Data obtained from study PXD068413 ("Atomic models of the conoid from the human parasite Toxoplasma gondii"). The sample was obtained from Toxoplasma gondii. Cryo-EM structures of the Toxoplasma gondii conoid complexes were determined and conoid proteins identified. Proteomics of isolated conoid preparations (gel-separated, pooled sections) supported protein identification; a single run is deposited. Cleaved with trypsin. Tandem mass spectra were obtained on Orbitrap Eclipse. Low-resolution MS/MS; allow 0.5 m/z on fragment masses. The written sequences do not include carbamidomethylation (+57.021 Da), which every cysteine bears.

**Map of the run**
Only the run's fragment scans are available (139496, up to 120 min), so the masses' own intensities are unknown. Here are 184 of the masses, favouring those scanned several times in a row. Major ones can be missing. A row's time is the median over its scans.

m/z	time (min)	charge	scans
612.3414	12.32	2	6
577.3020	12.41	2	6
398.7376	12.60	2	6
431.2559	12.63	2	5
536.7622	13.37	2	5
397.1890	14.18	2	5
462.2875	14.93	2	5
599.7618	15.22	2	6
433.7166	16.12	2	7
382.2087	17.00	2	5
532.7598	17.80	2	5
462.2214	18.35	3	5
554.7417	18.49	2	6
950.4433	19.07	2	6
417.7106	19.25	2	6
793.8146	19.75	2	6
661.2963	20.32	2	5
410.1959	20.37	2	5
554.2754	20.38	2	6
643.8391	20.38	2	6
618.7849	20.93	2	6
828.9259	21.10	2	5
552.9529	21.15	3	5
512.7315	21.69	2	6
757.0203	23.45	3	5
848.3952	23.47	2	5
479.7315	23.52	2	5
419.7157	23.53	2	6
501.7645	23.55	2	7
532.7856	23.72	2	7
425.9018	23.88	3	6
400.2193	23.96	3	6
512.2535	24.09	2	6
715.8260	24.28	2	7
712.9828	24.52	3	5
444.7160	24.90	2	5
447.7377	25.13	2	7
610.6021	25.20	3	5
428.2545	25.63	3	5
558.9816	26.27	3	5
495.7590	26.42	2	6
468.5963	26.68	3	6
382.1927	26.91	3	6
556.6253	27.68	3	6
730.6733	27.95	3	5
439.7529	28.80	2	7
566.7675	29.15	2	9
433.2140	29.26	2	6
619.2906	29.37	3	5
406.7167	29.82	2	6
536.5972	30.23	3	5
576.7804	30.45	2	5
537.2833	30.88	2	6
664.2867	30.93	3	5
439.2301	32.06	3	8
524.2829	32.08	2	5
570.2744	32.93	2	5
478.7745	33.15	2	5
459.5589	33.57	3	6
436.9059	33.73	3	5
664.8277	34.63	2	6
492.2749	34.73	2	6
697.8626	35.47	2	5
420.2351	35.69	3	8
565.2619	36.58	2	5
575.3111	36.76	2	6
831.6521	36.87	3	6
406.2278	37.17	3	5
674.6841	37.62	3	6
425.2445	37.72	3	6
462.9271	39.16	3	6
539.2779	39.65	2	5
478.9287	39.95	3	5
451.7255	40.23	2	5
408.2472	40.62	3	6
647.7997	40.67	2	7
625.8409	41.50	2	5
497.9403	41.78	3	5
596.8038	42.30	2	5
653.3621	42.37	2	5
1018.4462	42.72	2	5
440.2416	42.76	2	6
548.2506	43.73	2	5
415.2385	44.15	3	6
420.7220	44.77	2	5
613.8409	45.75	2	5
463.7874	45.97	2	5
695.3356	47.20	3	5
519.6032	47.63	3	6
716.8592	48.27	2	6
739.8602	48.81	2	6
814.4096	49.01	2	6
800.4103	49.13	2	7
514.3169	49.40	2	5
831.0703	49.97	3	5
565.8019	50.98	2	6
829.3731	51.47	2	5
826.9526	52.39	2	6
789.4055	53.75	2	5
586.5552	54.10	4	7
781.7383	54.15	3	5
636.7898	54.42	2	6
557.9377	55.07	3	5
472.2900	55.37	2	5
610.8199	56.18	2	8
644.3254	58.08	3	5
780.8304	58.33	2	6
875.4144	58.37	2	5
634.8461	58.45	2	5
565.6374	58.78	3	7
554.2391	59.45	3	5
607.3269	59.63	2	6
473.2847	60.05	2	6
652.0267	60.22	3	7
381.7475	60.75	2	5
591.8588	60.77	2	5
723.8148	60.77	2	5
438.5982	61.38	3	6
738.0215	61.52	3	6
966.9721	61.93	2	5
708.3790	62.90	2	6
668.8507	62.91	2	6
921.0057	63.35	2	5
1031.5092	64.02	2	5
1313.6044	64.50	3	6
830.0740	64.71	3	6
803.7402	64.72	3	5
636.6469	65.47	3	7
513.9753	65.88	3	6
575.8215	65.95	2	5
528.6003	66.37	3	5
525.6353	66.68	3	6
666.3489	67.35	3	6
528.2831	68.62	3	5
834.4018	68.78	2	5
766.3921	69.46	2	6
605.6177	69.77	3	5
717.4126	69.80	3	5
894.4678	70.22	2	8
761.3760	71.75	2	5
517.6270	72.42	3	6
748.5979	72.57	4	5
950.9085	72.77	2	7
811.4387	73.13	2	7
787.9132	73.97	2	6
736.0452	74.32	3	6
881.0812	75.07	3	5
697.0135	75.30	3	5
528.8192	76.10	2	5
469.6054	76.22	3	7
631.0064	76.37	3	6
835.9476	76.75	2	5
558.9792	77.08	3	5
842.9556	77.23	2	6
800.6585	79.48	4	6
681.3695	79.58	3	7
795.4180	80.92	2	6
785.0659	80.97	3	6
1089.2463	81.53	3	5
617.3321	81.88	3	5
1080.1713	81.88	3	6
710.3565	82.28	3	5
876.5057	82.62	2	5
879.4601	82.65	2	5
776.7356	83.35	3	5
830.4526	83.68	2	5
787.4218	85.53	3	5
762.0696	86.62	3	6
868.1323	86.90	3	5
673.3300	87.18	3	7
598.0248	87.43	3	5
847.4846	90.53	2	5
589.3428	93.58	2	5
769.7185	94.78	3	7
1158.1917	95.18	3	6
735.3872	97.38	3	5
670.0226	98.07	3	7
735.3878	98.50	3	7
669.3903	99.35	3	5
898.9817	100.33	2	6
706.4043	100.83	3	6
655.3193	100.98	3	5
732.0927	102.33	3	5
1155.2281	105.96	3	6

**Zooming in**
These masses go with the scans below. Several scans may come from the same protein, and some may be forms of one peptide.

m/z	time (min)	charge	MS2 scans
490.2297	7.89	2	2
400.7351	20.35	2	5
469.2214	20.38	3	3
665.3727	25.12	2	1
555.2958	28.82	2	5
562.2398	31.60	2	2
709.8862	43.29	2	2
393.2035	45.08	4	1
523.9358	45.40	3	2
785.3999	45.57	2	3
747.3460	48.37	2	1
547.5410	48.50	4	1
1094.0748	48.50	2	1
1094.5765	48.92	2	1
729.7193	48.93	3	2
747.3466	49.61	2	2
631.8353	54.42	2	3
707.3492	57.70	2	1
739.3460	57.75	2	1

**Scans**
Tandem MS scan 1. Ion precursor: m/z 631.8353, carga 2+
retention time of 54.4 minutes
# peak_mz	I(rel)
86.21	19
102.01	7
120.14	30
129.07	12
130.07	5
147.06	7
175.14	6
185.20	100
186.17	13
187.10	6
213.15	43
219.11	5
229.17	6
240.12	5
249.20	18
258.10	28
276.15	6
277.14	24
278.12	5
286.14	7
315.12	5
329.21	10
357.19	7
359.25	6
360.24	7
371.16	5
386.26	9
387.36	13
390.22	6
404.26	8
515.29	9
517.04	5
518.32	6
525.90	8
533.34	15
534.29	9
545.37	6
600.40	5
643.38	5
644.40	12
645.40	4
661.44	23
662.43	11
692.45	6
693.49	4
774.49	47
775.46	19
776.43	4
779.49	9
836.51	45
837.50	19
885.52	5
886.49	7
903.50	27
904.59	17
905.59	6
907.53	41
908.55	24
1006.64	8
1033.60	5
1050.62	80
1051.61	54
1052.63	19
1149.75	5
Peptide: LVFELQEQEK
Est. probability: 99%
Matched peaks: F immonium (120.14), y(1) (147.06), a(2) (185.20), b(2) (213.15), y(2) (276.15), b(3) (360.24), y(3)-H2O (386.26), y(3)-NH3 (387.36), y(3) (404.26), y(4)-H2O (515.29), y(8)++ (525.90), y(4) (533.34), y(5)-H2O (643.38), y(5)-NH3 (644.40), y(5)-NH3 iso1 (645.40), y(5) (661.44), y(5) iso1 (662.43), y(6) (774.49), y(6) iso1 (775.46), y(7)-H2O (885.52), y(7)-NH3 (886.49), y(7) (903.50), y(7) iso1 (904.59), y(8)-NH3 (1033.60), y(8) (1050.62), y(8) iso1 (1051.61), y(9) (1149.75)

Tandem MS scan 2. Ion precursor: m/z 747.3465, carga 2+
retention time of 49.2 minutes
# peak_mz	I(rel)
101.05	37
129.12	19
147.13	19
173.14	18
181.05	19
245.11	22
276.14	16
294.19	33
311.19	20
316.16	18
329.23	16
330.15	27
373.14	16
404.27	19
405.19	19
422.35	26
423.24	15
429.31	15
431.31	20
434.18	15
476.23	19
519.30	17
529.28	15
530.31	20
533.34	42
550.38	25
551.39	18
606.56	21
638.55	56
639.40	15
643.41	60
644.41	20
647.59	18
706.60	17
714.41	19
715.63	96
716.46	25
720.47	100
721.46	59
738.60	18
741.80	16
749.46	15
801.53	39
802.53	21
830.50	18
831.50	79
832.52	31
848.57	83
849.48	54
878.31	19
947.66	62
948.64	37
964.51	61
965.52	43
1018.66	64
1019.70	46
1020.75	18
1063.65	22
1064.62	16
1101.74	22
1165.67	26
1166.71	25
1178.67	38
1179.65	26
Peptide: M(ox)PADVYSAPGGAWR
Est. probability: 99%
Matched peaks: b(2) (245.11), b(3) (316.16), b(4) (431.31), y(5)-NH3 (529.28), b(5) (530.31), y(6) (643.41), y(6) iso1 (644.41), y(7) (714.41), precursor-H2O++ (738.60), y(8) (801.53), y(8) iso1 (802.53), y(9) (964.51), y(9) iso1 (965.52), y(10) (1063.65), y(10) iso1 (1064.62), y(11) (1178.67), y(11) iso1 (1179.65)

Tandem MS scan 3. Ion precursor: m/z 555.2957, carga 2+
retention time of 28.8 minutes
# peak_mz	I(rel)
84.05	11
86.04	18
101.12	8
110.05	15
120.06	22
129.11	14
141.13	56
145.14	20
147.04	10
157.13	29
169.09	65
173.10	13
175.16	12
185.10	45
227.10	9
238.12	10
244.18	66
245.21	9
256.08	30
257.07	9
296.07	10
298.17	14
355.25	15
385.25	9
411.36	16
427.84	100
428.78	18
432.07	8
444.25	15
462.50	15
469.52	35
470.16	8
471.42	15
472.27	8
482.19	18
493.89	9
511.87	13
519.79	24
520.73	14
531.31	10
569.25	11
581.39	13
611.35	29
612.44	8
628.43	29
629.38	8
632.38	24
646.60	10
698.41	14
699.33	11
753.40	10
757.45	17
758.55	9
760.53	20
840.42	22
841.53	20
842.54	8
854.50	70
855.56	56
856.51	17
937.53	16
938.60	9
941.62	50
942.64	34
Peptide: APSPEALAEPK
Est. probability: 99%
Matched peaks: L/I immonium (86.04), y(1)-H2O (129.11), a(2) (141.13), y(1) (147.04), b(2) (169.09), b(3)-H2O (238.12), y(2) (244.18), b(3) (256.08), y(3)-H2O (355.25), y(8)++ (427.84), y(4) (444.25), y(9)++ (471.42), b(5) (482.19), y(10)++ (519.79), y(6)-NH3 (611.35), y(6)-NH3 iso1 (612.44), y(6) (628.43), y(6) iso1 (629.38), y(7) (757.45), y(7) iso1 (758.55), y(8) (854.50), y(9) (941.62), y(9) iso1 (942.64)

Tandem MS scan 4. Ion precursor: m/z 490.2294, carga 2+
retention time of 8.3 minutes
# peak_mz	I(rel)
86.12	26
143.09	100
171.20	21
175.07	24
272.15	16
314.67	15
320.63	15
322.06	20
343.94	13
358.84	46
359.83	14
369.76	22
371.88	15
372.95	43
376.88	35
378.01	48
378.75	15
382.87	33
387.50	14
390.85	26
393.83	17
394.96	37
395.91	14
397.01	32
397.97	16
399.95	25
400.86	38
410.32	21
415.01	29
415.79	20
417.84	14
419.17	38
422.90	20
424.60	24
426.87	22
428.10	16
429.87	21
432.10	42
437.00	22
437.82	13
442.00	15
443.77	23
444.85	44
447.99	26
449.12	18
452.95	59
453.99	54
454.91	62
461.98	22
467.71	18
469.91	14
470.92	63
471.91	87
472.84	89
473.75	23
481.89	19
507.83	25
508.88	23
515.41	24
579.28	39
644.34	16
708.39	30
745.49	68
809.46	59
Peptide: GLTEM(ox)QER
Est. probability: 99%
Matched peaks: L/I immonium (86.12), a(2) (143.09), b(2) (171.20), y(1) (175.07), b(3) (272.15), y(3) (432.10), y(7)++ (461.98), y(4) (579.28), y(5) (708.39), y(6) (809.46)

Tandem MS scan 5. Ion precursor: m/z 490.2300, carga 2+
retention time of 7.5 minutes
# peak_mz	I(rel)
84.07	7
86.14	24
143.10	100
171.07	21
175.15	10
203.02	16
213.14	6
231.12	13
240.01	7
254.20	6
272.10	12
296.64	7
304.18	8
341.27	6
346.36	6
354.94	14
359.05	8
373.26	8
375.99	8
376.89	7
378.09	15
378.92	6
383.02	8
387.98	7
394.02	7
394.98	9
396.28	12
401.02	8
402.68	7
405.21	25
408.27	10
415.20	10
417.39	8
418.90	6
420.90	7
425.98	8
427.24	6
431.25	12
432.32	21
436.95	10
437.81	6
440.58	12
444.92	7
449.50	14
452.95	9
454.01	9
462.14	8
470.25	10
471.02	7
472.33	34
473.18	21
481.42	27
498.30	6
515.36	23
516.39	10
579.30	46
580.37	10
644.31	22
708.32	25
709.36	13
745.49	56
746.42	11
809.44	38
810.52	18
The same precursor as scan 4. The peaks in common include that scan's b(2), b(3), y(1), y(3), y(4), y(5) and y(6).
Peptide: GLTEM(ox)QER
Est. probability: 99%
Matched peaks: L/I immonium (86.14), a(2) (143.10), b(2) (171.07), y(1) (175.15), b(3)-H2O (254.20), b(3) (272.10), y(2) (304.18), y(5)++ (354.94), a(4) (373.26), y(6)++ (405.21), y(3)-NH3 (415.20), y(3) (432.32), precursor-H2O++ (481.42), y(4) (579.30), y(4) iso1 (580.37), y(5) (708.32), y(5) iso1 (709.36), y(6) (809.44), y(6) iso1 (810.52)

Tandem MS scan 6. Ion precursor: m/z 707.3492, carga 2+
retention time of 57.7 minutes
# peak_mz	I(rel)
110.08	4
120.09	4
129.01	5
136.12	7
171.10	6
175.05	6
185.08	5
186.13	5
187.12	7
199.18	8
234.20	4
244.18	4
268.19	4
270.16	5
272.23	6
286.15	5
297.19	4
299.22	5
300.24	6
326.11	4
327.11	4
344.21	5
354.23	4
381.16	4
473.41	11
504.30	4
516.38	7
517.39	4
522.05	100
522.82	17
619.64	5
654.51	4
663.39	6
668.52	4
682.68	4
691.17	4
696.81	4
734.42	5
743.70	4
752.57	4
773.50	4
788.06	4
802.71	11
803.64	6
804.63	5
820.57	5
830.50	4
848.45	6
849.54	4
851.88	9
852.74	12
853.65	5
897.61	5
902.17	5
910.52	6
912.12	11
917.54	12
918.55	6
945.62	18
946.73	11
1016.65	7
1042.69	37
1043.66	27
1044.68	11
Peptide: GEGGAPPGQFPFPR
Est. probability: 99%
Matched peaks: F immonium (120.09), b(2) (187.12), b(3) (244.18), y(2) (272.23), a(5) (344.21), b(5)-H2O (354.23), y(8)++ (473.41), y(4) (516.38), y(9)++ (522.05), y(5) (663.39), b(9)-NH3 (734.42), y(6)-H2O (773.50), y(7)-H2O (830.50), y(7) (848.45), y(7) iso1 (849.54), y(8) (945.62), y(8) iso1 (946.73), y(9) (1042.69), y(9) iso1 (1043.66)

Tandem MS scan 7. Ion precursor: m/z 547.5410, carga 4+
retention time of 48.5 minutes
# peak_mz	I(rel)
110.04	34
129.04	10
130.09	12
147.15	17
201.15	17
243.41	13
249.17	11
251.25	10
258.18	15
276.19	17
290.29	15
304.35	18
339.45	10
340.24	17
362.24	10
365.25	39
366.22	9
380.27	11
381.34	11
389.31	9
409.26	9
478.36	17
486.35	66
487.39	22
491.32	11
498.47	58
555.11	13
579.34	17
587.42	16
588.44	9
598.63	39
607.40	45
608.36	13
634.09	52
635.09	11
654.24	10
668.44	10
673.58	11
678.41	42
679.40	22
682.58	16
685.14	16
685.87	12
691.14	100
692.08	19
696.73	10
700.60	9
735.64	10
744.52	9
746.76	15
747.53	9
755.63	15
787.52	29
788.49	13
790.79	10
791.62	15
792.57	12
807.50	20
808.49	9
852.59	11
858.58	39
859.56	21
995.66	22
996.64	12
Peptide: VQHLEAENASLHASLTPLEK
Est. probability: 99%
Matched peaks: H immonium (110.04), y(1) (147.15), y(2)-H2O (258.18), y(2) (276.19), b(5)++ (304.35), b(3) (365.25), b(3) iso1 (366.22), y(3) (389.31), b(4) (478.36), y(4) (486.35), y(4) iso1 (487.39), y(9)++ (498.47), y(10)++ (555.11), a(5) (579.34), y(5) (587.42), y(11)++ (598.63), b(5) (607.40), b(5) iso1 (608.36), y(12)++ (634.09), b(6) (678.41), b(6) iso1 (679.40), y(13)++ (691.14), y(6) (700.60), b(14)++ (744.52), y(14)++ (755.63), y(7) (787.52), y(7) iso1 (788.49), b(7) (807.50), b(7) iso1 (808.49), y(8) (858.58), y(8) iso1 (859.56), y(9) (995.66), y(9) iso1 (996.64)

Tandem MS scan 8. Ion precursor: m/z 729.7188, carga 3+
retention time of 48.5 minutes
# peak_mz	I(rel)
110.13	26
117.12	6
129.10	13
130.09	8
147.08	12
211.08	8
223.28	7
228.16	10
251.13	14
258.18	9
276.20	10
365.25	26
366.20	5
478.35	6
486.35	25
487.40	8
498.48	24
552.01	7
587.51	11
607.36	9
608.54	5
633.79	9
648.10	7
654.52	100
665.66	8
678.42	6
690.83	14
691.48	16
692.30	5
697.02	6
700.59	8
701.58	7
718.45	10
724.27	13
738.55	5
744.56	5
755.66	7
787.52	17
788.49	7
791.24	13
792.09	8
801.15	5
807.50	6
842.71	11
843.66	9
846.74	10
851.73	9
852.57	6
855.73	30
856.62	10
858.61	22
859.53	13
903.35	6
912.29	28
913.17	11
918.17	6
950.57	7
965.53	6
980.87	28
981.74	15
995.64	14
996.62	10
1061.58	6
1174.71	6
The same neutral mass as scan 7, in a different charge state and at about the same time. Shared peaks include that scan's y(4), y(5), y(6), y(7), y(8), y(9), y(12)++ and y(14)++.
Peptide: VQHLEAENASLHASLTPLEK
Est. probability: 99%
Matched peaks: H immonium (110.13), y(1)-H2O (129.10), y(1) (147.08), b(2)-NH3 (211.08), b(2) (228.16), y(2)-H2O (258.18), y(2) (276.20), b(3) (365.25), b(3) iso1 (366.20), b(4) (478.35), y(4) (486.35), y(4) iso1 (487.40), y(5) (587.51), b(5) (607.36), y(12)++ (633.79), b(12)++ (665.66), b(6) (678.42), y(13)++ or y(19)-H2O+++ (690.83), y(6) (700.59), b(14)++ (744.56), y(14)++ (755.66), y(7) (787.52), y(7) iso1 (788.49), y(15)++ (791.24), b(15)++ (801.15), b(7) (807.50), b(16)-H2O++ (842.71), b(16)++ (851.73), y(16)++ (855.73), y(8) (858.61), y(8) iso1 (859.53), y(17)++ (912.29), y(18)++ (980.87), y(9) (995.64), y(9) iso1 (996.62), b(10)-H2O (1061.58), b(11)-H2O (1174.71)

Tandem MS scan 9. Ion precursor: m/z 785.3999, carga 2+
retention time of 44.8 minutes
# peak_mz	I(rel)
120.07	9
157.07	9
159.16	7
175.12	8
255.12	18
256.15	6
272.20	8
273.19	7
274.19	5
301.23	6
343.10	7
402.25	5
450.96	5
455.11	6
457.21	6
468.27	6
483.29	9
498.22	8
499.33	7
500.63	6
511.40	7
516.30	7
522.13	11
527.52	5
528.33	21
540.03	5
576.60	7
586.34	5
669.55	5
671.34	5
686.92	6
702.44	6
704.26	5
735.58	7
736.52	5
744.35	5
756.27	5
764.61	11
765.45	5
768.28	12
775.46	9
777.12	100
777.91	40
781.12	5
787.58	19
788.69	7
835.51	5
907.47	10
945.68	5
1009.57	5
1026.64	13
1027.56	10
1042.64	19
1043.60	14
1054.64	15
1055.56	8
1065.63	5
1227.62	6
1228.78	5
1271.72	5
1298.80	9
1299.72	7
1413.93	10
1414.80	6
Relative to scan 6, this peptide measures about 156.10 Da heavier. Recurring here: scan 6's y(2), y(4), y(8), y(9) and y(9)++. Shifted by that mass: that scan's b(2) to 343.10 (b(3) here).
Peptide: RGEGGAPPGQFPFPR
Est. probability: 99%
Matched peaks: F immonium (120.07), y(1)-H2O (157.07), y(1) (175.12), y(2)-NH3 (255.12), y(2) (272.20), b(3) (343.10), y(3)-NH3 (402.25), b(5) (457.21), y(4)-H2O (498.22), b(6)-NH3 (511.40), y(4) (516.30), y(9)++ (522.13), b(6) (528.33), b(10) (907.47), y(8) (945.68), a(11) (1026.64), y(9) (1042.64), y(9) iso1 (1043.60), b(11) (1054.64), b(11) iso1 (1055.56), y(12) (1227.62), y(12) iso1 (1228.78), b(13) (1298.80), b(13) iso1 (1299.72), y(14) (1413.93), y(14) iso1 (1414.80)

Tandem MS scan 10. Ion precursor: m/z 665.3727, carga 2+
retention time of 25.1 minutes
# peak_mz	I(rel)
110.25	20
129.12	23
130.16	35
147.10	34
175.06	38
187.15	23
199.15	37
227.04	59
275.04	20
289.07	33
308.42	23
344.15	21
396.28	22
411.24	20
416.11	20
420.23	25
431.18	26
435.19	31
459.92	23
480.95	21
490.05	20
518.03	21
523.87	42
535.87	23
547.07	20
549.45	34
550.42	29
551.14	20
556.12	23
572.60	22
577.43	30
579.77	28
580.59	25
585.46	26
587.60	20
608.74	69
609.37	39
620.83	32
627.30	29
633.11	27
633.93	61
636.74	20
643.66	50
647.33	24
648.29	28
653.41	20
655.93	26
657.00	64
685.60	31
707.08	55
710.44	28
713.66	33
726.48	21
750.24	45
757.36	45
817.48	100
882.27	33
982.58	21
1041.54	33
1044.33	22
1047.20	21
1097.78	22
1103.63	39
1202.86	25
Peptide: LIESEREALAAK
Est. probability: 90%
Matched peaks: y(1)-H2O (129.12), y(1) (147.10), a(2) (199.15), b(2) (227.04), y(3) (289.07), y(11)++ (608.74), b(6)-H2O (710.44), b(9) (1041.54), y(10) (1103.63)

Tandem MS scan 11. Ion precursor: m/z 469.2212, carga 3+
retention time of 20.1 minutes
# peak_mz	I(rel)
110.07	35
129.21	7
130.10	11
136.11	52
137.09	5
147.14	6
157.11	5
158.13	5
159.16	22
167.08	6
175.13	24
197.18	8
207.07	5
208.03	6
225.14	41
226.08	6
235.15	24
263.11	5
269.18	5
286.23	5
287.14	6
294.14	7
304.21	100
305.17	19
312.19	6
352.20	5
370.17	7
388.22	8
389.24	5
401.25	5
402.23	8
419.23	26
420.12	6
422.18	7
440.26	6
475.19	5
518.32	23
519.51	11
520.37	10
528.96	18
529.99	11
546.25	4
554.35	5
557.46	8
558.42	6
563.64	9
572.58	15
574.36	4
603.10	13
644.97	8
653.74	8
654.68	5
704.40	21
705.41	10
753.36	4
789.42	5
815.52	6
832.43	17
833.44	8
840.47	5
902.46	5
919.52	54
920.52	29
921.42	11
Peptide: VYSHSQWVDER
Est. probability: 99%
Matched peaks: H immonium (110.07), Y immonium (136.11), y(1)-H2O (157.11), y(1)-NH3 (158.13), W immonium (159.16), y(1) (175.13), a(2) (235.15), b(2) (263.11), y(2)-H2O (286.23), y(2)-NH3 (287.14), y(2) (304.21), y(3)-H2O (401.25), y(3)-NH3 (402.23), y(3) (419.23), y(3) iso1 (420.12), y(4) (518.32), y(8)++ (528.96), y(9)++ (572.58), b(5) (574.36), y(10)-H2O++ (644.97), y(10)++ (653.74), y(5) (704.40), y(5) iso1 (705.41), y(6) (832.43), y(6) iso1 (833.44), y(7)-NH3 (902.46), y(7) (919.52), y(7) iso1 (920.52)

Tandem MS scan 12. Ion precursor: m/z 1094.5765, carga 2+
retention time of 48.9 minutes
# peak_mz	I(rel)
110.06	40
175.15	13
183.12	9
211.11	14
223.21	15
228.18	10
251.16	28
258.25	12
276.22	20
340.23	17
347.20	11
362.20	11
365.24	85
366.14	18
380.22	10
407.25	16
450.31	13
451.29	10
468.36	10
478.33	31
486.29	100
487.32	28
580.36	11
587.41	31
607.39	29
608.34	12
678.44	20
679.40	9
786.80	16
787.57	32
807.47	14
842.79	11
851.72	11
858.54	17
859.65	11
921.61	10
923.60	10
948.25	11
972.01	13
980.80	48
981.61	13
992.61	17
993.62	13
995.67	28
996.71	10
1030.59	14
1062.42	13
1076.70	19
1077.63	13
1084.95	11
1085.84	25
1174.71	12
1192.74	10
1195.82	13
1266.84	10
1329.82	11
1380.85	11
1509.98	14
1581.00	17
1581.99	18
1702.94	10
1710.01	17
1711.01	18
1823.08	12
Peptide: VQHLEAENASLHASLTPLEK with an M+1 precursor
Est. probability: 99%
Matched peaks: H immonium (110.06), b(2)-NH3 (211.11), b(2) (228.18), y(2)-H2O (258.25), y(2) (276.22), b(3)-H2O (347.20), b(3) (365.24), b(3) iso1 (366.14), a(4) (450.31), y(4)-H2O (468.36), b(4) (478.33), y(4) (486.29), y(4) iso1 (487.32), y(5) (587.41), b(5) (607.39), b(5) iso1 (608.34), b(6) (678.44), b(6) iso1 (679.40), y(7) (787.57), b(7) (807.47), b(16)++ (851.72), y(8) (858.54), y(8) iso1 (859.65), b(8) (921.61), y(18)++ (980.80), b(9) (992.61), b(9) iso1 (993.62), y(9) (995.67), y(9) iso1 (996.71), precursor-H2O++ (1084.95), b(11)-H2O (1174.71), b(11) (1192.74), y(11) (1195.82), y(12) (1266.84), b(12) (1329.82), y(13) (1380.85), y(14) (1509.98), y(15) (1581.00), y(15) iso1 (1581.99), y(16) (1710.01), y(16) iso1 (1711.01), y(17) (1823.08)

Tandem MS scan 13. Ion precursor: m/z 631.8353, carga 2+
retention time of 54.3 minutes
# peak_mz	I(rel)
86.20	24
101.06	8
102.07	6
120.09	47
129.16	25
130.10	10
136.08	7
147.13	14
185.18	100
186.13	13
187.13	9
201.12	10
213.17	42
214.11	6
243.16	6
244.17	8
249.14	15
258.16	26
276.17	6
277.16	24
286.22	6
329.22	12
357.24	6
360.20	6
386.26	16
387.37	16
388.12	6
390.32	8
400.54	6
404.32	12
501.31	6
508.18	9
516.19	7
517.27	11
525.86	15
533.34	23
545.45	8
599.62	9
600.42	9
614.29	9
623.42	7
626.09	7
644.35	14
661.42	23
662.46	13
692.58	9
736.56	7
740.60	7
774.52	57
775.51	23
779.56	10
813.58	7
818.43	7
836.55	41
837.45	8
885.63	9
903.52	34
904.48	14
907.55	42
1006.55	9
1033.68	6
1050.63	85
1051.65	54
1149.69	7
The same precursor as scan 1 and at about the same time. The peaks in common include that scan's y(3), y(4), y(5), y(6), y(7), y(8), y(8)++ and y(9).
Peptide: LVFELQEQEK
Est. probability: 99%
Matched peaks: F immonium (120.09), y(1)-H2O (129.16), y(1) (147.13), a(2) (185.18), b(2) (213.17), y(2)-H2O (258.16), y(2) (276.17), b(3) (360.20), y(3)-H2O (386.26), y(3) (404.32), y(8)++ (525.86), y(4) (533.34), y(5)-NH3 (644.35), y(5) (661.42), y(5) iso1 (662.46), y(6) (774.52), y(6) iso1 (775.51), y(7) (903.52), y(7) iso1 (904.48), y(8)-NH3 (1033.68), y(8) (1050.63), y(8) iso1 (1051.65), y(9) (1149.69)

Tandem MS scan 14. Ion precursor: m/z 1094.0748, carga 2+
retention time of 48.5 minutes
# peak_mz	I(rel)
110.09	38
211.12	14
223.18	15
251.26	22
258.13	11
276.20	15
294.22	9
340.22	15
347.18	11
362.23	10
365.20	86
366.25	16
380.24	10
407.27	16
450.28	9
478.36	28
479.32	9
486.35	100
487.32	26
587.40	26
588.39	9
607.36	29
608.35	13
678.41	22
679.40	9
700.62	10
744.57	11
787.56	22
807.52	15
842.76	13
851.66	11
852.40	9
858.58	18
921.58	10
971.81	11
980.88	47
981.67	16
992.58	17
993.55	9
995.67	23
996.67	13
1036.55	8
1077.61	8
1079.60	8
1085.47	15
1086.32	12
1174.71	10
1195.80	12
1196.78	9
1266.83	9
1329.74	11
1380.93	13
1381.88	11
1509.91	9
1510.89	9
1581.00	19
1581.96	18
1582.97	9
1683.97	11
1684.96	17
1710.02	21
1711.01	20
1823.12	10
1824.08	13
The same neutral mass as scan 7, at another charge and at about the same time. Recurring here: scan 7's b(14)++, y(2), y(4), y(5), y(6), y(7), y(8) and y(9).
Peptide: VQHLEAENASLHASLTPLEK
Est. probability: 99%
Matched peaks: H immonium (110.09), b(2)-NH3 (211.12), y(2)-H2O (258.13), y(2) (276.20), b(3)-H2O (347.18), b(3) (365.20), b(3) iso1 (366.25), a(4) (450.28), b(4) (478.36), b(4) iso1 (479.32), y(4) (486.35), y(4) iso1 (487.32), y(5) (587.40), y(5) iso1 (588.39), b(5) (607.36), b(5) iso1 (608.35), b(6) (678.41), b(6) iso1 (679.40), y(6) (700.62), b(14)++ (744.57), y(7) (787.56), b(7) (807.52), b(16)++ (851.66), y(8) (858.58), b(8) (921.58), y(18)++ (980.88), b(9) (992.58), b(9) iso1 (993.55), y(9) (995.67), y(9) iso1 (996.67), b(10) (1079.60), precursor-H2O++ (1085.47), b(11)-H2O (1174.71), y(11) (1195.80), y(11) iso1 (1196.78), y(12) (1266.83), b(12) (1329.74), y(13) (1380.93), y(13) iso1 (1381.88), y(14) (1509.91), y(14) iso1 (1510.89), y(15) (1581.00), y(15) iso1 (1581.96), b(16)-H2O (1683.97), b(16)-NH3 (1684.96), y(16) (1710.02), y(16) iso1 (1711.01), y(17) (1823.12), y(17) iso1 (1824.08)

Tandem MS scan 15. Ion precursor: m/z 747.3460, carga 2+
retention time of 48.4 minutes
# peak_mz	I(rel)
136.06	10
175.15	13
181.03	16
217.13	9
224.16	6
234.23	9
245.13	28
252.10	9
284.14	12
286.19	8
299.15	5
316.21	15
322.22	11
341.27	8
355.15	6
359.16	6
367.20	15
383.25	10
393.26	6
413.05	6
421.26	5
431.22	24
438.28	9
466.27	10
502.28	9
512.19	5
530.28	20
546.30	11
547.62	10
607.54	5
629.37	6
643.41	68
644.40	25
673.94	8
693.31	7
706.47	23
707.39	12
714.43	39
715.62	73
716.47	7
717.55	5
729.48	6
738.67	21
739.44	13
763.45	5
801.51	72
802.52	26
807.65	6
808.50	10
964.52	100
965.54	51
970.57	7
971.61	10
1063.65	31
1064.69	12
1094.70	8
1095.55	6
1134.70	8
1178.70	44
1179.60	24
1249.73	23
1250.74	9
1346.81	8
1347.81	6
Same precursor as scan 2. Shared peaks include that scan's b(4), b(5), y(6), y(7), y(8), y(9), y(10) and y(11).
Peptide: M(ox)PADVYSAPGGAWR
Est. probability: 99%
Matched peaks: Y immonium (136.06), y(1) (175.15), a(2) (217.13), b(2) (245.13), b(3)-NH3 (299.15), b(3) (316.21), b(4) (431.22), a(5) (502.28), b(5)-H2O (512.19), b(5) (530.28), y(5) (546.30), y(6) (643.41), y(6) iso1 (644.40), y(13)++ (673.94), b(6) (693.31), y(7) (714.43), precursor-H2O++ (738.67), b(7)-NH3 (763.45), y(8) (801.51), y(8) iso1 (802.52), y(9) (964.52), y(9) iso1 (965.54), y(10) (1063.65), y(10) iso1 (1064.69), y(11) (1178.70), y(11) iso1 (1179.60), y(12) (1249.73), y(12) iso1 (1250.74), y(13) (1346.81), y(13) iso1 (1347.81)

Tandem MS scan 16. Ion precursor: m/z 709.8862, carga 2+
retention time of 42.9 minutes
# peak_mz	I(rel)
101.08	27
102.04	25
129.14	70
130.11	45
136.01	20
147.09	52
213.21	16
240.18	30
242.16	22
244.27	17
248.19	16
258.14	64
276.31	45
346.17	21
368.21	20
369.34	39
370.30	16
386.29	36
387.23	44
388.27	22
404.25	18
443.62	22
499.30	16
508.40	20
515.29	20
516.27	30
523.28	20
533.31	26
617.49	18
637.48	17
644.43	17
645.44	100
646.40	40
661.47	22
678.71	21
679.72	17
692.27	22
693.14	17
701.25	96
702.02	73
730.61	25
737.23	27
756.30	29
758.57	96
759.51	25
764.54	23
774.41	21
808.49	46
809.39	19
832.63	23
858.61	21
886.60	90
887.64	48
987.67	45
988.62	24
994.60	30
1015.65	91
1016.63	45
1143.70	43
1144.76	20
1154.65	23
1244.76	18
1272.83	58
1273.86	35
Against scan 1, the neutral mass is about 156.10 Da heavier. The peaks in common include that scan's y(1), y(2), y(3), y(4), y(5) and y(6). Moved by the same mass: that scan's b(2) to 369.34 (b(3) here).
Peptide: RLVFELQEQEK
Est. probability: 99%
Matched peaks: a(1) or y(1)-H2O (129.14), y(1) (147.09), a(2) (242.16), y(2) (276.31), b(3) (369.34), y(3)-H2O (386.29), y(3) (404.25), b(4)-NH3 (499.30), b(8)++ (508.40), y(4)-H2O (515.29), b(4) or y(4)-NH3 (516.27), y(4) (533.31), a(5) (617.49), y(5)-NH3 (644.43), b(5) (645.44), b(5) iso1 (646.40), y(5) (661.47), precursor-H2O++ (701.25), b(6) (758.57), b(6) iso1 (759.51), y(6) (774.41), a(7) (858.61), b(7) (886.60), b(7) iso1 (887.64), b(8) (1015.65), b(8) iso1 (1016.63), b(9) (1143.70), b(9) iso1 (1144.76), y(10)-H2O or a(10) (1244.76), b(10) (1272.83), b(10) iso1 (1273.86)

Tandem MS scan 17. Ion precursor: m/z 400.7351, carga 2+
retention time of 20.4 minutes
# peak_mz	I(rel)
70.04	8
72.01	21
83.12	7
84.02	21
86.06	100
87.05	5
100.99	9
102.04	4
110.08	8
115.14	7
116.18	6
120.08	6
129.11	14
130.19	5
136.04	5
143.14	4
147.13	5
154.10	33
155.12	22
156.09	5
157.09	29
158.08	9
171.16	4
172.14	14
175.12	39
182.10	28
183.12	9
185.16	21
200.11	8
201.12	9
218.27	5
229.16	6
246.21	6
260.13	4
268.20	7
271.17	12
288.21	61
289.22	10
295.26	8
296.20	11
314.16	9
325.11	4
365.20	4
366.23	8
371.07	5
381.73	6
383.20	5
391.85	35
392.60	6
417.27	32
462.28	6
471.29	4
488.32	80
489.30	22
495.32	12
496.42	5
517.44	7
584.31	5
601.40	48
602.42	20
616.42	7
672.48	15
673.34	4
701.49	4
Peptide: QALAEIR
Est. probability: 98%
Matched peaks: L/I immonium (86.06), a(1) (100.99), y(1)-H2O (157.09), a(2) (172.14), y(1) (175.12), b(2)-H2O (182.10), b(2) (200.11), y(2)-NH3 (271.17), y(2) (288.21), b(3)-H2O (295.26), b(3)-NH3 (296.20), b(4)-H2O (366.23), precursor-H2O++ (391.85), y(3) (417.27), y(4)-NH3 (471.29), y(4) (488.32), y(4) iso1 (489.30), b(5)-H2O (495.32), b(5)-H2O iso1 (496.42), y(5) (601.40), y(5) iso1 (602.42), y(6) (672.48), y(6) iso1 (673.34)

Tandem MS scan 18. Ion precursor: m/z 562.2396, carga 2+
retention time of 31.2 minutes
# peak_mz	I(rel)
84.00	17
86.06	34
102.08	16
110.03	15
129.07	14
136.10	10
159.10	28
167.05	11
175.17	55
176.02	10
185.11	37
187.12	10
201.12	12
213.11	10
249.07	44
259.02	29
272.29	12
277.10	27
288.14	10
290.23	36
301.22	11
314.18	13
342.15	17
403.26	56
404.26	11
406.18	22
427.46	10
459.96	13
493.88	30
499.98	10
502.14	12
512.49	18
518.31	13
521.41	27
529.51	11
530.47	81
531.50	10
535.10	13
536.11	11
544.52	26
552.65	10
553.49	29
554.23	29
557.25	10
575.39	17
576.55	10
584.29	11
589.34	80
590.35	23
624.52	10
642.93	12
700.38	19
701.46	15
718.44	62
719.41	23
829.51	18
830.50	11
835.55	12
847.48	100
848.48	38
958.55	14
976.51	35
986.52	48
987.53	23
Peptide: M(ox)EEEWIDR
Est. probability: 99%
Matched peaks: L/I immonium (86.06), W immonium (159.10), y(1) (175.17), a(2) (249.07), b(2) (277.10), y(2) (290.23), y(3) (403.26), y(3) iso1 (404.26), b(3) (406.18), b(4) (535.10), precursor-H2O++ (553.49), y(4) (589.34), y(4) iso1 (590.35), y(5)-H2O (700.38), y(5) (718.44), y(5) iso1 (719.41), y(6) (847.48), y(6) iso1 (848.48), y(7) (976.51)

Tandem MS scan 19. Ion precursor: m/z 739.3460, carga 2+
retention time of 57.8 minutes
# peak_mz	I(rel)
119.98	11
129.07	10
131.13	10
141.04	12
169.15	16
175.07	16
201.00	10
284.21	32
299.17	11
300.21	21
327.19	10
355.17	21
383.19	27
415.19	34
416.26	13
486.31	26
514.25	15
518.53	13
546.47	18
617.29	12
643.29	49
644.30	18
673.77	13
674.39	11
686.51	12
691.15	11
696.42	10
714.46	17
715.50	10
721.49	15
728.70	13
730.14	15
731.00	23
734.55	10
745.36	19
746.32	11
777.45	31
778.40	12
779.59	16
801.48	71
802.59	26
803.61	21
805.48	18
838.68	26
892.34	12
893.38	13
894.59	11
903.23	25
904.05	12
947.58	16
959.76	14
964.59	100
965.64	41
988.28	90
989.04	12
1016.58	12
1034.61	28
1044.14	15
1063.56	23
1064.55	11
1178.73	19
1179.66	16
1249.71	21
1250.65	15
Against scan 15, the neutral mass is about 16.00 Da lighter. Recurring here: scan 15's y(5), y(6), y(7), y(8), y(9), y(10), y(11) and y(12). Shifted by that mass: scan 15's b(3) to 300.21, b(4) to 415.19, b(5) to 514.25.
Peptide: MPADVYSAPGGAWR
Est. probability: 99%
Matched peaks: y(1) (175.07), a(2) (201.00), b(3) (300.21), b(4) (415.19), b(4) iso1 (416.26), a(5) (486.31), b(5) (514.25), y(5) (546.47), y(6) (643.29), y(6) iso1 (644.30), y(7) (714.46), y(7) iso1 (715.50), y(8) (801.48), y(8) iso1 (802.59), y(9)-NH3 (947.58), y(9) (964.59), y(9) iso1 (965.64), y(10) (1063.56), y(10) iso1 (1064.55), y(11) (1178.73), y(11) iso1 (1179.66), y(12) (1249.71), y(12) iso1 (1250.65)

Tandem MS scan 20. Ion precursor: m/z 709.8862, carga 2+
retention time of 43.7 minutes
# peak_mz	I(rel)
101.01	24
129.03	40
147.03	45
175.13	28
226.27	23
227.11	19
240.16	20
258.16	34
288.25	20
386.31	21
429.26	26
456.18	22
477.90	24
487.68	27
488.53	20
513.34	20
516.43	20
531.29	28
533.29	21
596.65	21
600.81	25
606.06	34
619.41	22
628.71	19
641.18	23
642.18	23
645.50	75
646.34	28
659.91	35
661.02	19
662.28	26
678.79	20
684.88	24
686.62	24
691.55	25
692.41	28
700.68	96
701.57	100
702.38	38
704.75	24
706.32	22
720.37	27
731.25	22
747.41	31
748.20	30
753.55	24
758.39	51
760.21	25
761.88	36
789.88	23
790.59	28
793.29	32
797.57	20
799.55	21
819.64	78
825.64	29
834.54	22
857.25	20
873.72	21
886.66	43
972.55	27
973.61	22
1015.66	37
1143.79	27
The same precursor as scan 16. Recurring here: scan 16's b(5), b(6), b(7), b(8), b(9), y(1) and y(4).
Peptide: RLVFELQEQEK
Est. probability: 99%
Matched peaks: a(1) or y(1)-H2O (129.03), y(1) (147.03), y(3)-H2O (386.31), b(4) (516.43), y(4) (533.29), b(5) (645.50), b(5) iso1 (646.34), precursor-H2O++ (700.68), b(6) (758.39), b(7) (886.66), b(8) (1015.66), b(9) (1143.79)

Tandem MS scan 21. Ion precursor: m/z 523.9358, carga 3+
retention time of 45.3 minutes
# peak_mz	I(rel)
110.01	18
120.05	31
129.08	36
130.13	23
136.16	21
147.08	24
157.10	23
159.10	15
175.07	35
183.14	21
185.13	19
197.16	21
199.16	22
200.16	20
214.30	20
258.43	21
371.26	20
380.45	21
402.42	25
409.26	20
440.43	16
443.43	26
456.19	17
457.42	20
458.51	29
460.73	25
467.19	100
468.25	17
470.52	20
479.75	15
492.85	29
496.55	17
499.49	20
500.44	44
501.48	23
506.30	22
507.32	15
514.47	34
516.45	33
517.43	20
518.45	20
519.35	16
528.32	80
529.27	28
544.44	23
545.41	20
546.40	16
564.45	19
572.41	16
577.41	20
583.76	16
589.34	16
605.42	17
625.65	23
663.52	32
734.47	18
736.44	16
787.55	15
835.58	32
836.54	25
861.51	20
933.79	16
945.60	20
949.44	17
The same neutral mass as scan 9, in a different charge state. Shared peaks include scan 9's b(5), y(1), y(4) and y(8).
Peptide: RGEGGAPPGQFPFPR
Est. probability: 99%
Matched peaks: F immonium (120.05), a(1) (129.08), y(1) (175.07), b(2) (214.30), b(5) (457.42), y(4) (516.45), y(5) (663.52), y(8) (945.60)

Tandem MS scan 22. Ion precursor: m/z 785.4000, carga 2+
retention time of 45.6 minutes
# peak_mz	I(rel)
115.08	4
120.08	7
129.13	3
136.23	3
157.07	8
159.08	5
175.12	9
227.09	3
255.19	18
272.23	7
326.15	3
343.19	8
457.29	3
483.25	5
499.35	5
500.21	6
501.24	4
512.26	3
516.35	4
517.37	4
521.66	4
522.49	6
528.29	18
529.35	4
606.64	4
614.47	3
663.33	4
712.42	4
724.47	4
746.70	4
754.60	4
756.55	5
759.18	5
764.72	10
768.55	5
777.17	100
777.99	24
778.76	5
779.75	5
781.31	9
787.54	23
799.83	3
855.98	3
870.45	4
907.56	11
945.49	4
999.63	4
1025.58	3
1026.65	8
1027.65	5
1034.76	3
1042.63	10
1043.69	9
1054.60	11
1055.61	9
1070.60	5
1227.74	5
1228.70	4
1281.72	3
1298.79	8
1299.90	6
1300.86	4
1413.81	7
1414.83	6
Same neutral mass as scan 21, in a different charge state and at about the same time. Recurring here: that scan's b(5), y(1), y(4), y(5) and y(8).
Peptide: RGEGGAPPGQFPFPR
Est. probability: 99%
Matched peaks: F immonium (120.08), a(1) (129.13), y(1) (175.12), y(2)-NH3 (255.19), y(2) (272.23), b(3)-NH3 (326.15), b(3) (343.19), b(5) (457.29), y(4)-NH3 (499.35), y(4) (516.35), b(6) (528.29), b(6) iso1 (529.35), y(12)++ (614.47), y(5) (663.33), b(10) (907.56), y(8) (945.49), y(9)-NH3 (1025.58), a(11) (1026.65), y(9) (1042.63), y(9) iso1 (1043.69), b(11) (1054.60), b(11) iso1 (1055.61), y(12) (1227.74), y(12) iso1 (1228.70), b(13)-NH3 (1281.72), b(13) (1298.79), b(13) iso1 (1299.90), y(14) (1413.81), y(14) iso1 (1414.83)

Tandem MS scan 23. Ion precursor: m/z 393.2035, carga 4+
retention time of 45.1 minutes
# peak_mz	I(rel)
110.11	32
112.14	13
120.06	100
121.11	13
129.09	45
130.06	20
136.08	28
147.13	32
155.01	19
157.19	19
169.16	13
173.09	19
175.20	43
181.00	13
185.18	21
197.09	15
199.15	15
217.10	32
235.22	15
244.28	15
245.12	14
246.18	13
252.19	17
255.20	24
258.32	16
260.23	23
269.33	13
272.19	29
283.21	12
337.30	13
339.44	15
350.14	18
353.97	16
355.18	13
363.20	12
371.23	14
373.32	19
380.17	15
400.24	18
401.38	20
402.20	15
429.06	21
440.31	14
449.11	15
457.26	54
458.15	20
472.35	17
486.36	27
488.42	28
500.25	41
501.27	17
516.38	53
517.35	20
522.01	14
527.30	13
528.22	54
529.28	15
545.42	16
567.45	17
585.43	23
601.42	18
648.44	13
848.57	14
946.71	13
The same neutral mass as scan 9, at another charge and at about the same time. The peaks in common include that scan's b(5), y(1), y(2), y(4) and y(9)++.
Peptide: RGEGGAPPGQFPFPR
Est. probability: 99%
Matched peaks: F immonium (120.06), a(1) (129.09), y(1)-H2O (157.19), y(1) (175.20), y(2)-NH3 (255.20), y(2) (272.19), b(4) (400.24), b(5) (457.26), b(5) iso1 (458.15), a(6) (500.25), y(4) (516.38), y(4) iso1 (517.35), y(9)++ (522.01), b(6) or b(11)++ (528.22), b(12)-H2O++ (567.45), y(7) (848.57)

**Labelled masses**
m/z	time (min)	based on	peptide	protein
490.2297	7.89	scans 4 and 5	GLTEM(ox)QER	Uncharacterized protein (S8GBZ2)
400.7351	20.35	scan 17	QALAEIR	Uncharacterized protein (S8GBZ2)
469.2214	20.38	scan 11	VYSHSQWVDER	Uncharacterized protein (S8GBZ2)
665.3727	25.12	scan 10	LIESEREALAAK	Uncharacterized protein (S8GBZ2)
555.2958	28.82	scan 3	APSPEALAEPK	Uncharacterized protein (S8GBZ2)
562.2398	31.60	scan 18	M(ox)EEEWIDR	Uncharacterized protein (S8GBZ2)
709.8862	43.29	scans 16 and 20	RLVFELQEQEK	Uncharacterized protein (S8GBZ2)
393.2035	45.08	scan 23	RGEGGAPPGQFPFPR	Uncharacterized protein (S8GBZ2)
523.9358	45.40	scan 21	RGEGGAPPGQFPFPR	Uncharacterized protein (S8GBZ2)
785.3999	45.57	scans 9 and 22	RGEGGAPPGQFPFPR	Uncharacterized protein (S8GBZ2)
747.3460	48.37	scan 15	M(ox)PADVYSAPGGAWR	Uncharacterized protein (S8GBZ2)
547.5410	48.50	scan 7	VQHLEAENASLHASLTPLEK	Uncharacterized protein (S8GBZ2)
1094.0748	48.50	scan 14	VQHLEAENASLHASLTPLEK	Uncharacterized protein (S8GBZ2)
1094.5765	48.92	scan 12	VQHLEAENASLHASLTPLEK with an M+1 precursor	Uncharacterized protein (S8GBZ2)
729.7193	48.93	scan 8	VQHLEAENASLHASLTPLEK	Uncharacterized protein (S8GBZ2)
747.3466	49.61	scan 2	M(ox)PADVYSAPGGAWR	Uncharacterized protein (S8GBZ2)
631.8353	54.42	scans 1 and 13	LVFELQEQEK	Uncharacterized protein (S8GBZ2)
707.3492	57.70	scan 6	GEGGAPPGQFPFPR	Uncharacterized protein (S8GBZ2)
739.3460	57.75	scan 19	MPADVYSAPGGAWR	Uncharacterized protein (S8GBZ2)

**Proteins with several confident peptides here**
- Scans 1, 2, 3, 4, 5, 6, 7, 8, 9, 10, 11, 12, 13, 14, 15, 16, 17, 18, 19, 20, 21, 22 and 23: 12 peptides of Uncharacterized protein (TGME49_258090, S8GBZ2). These scans cover residues 260-273, 278-330, 360-370, 382-388 and 424-455 of its 954 residues.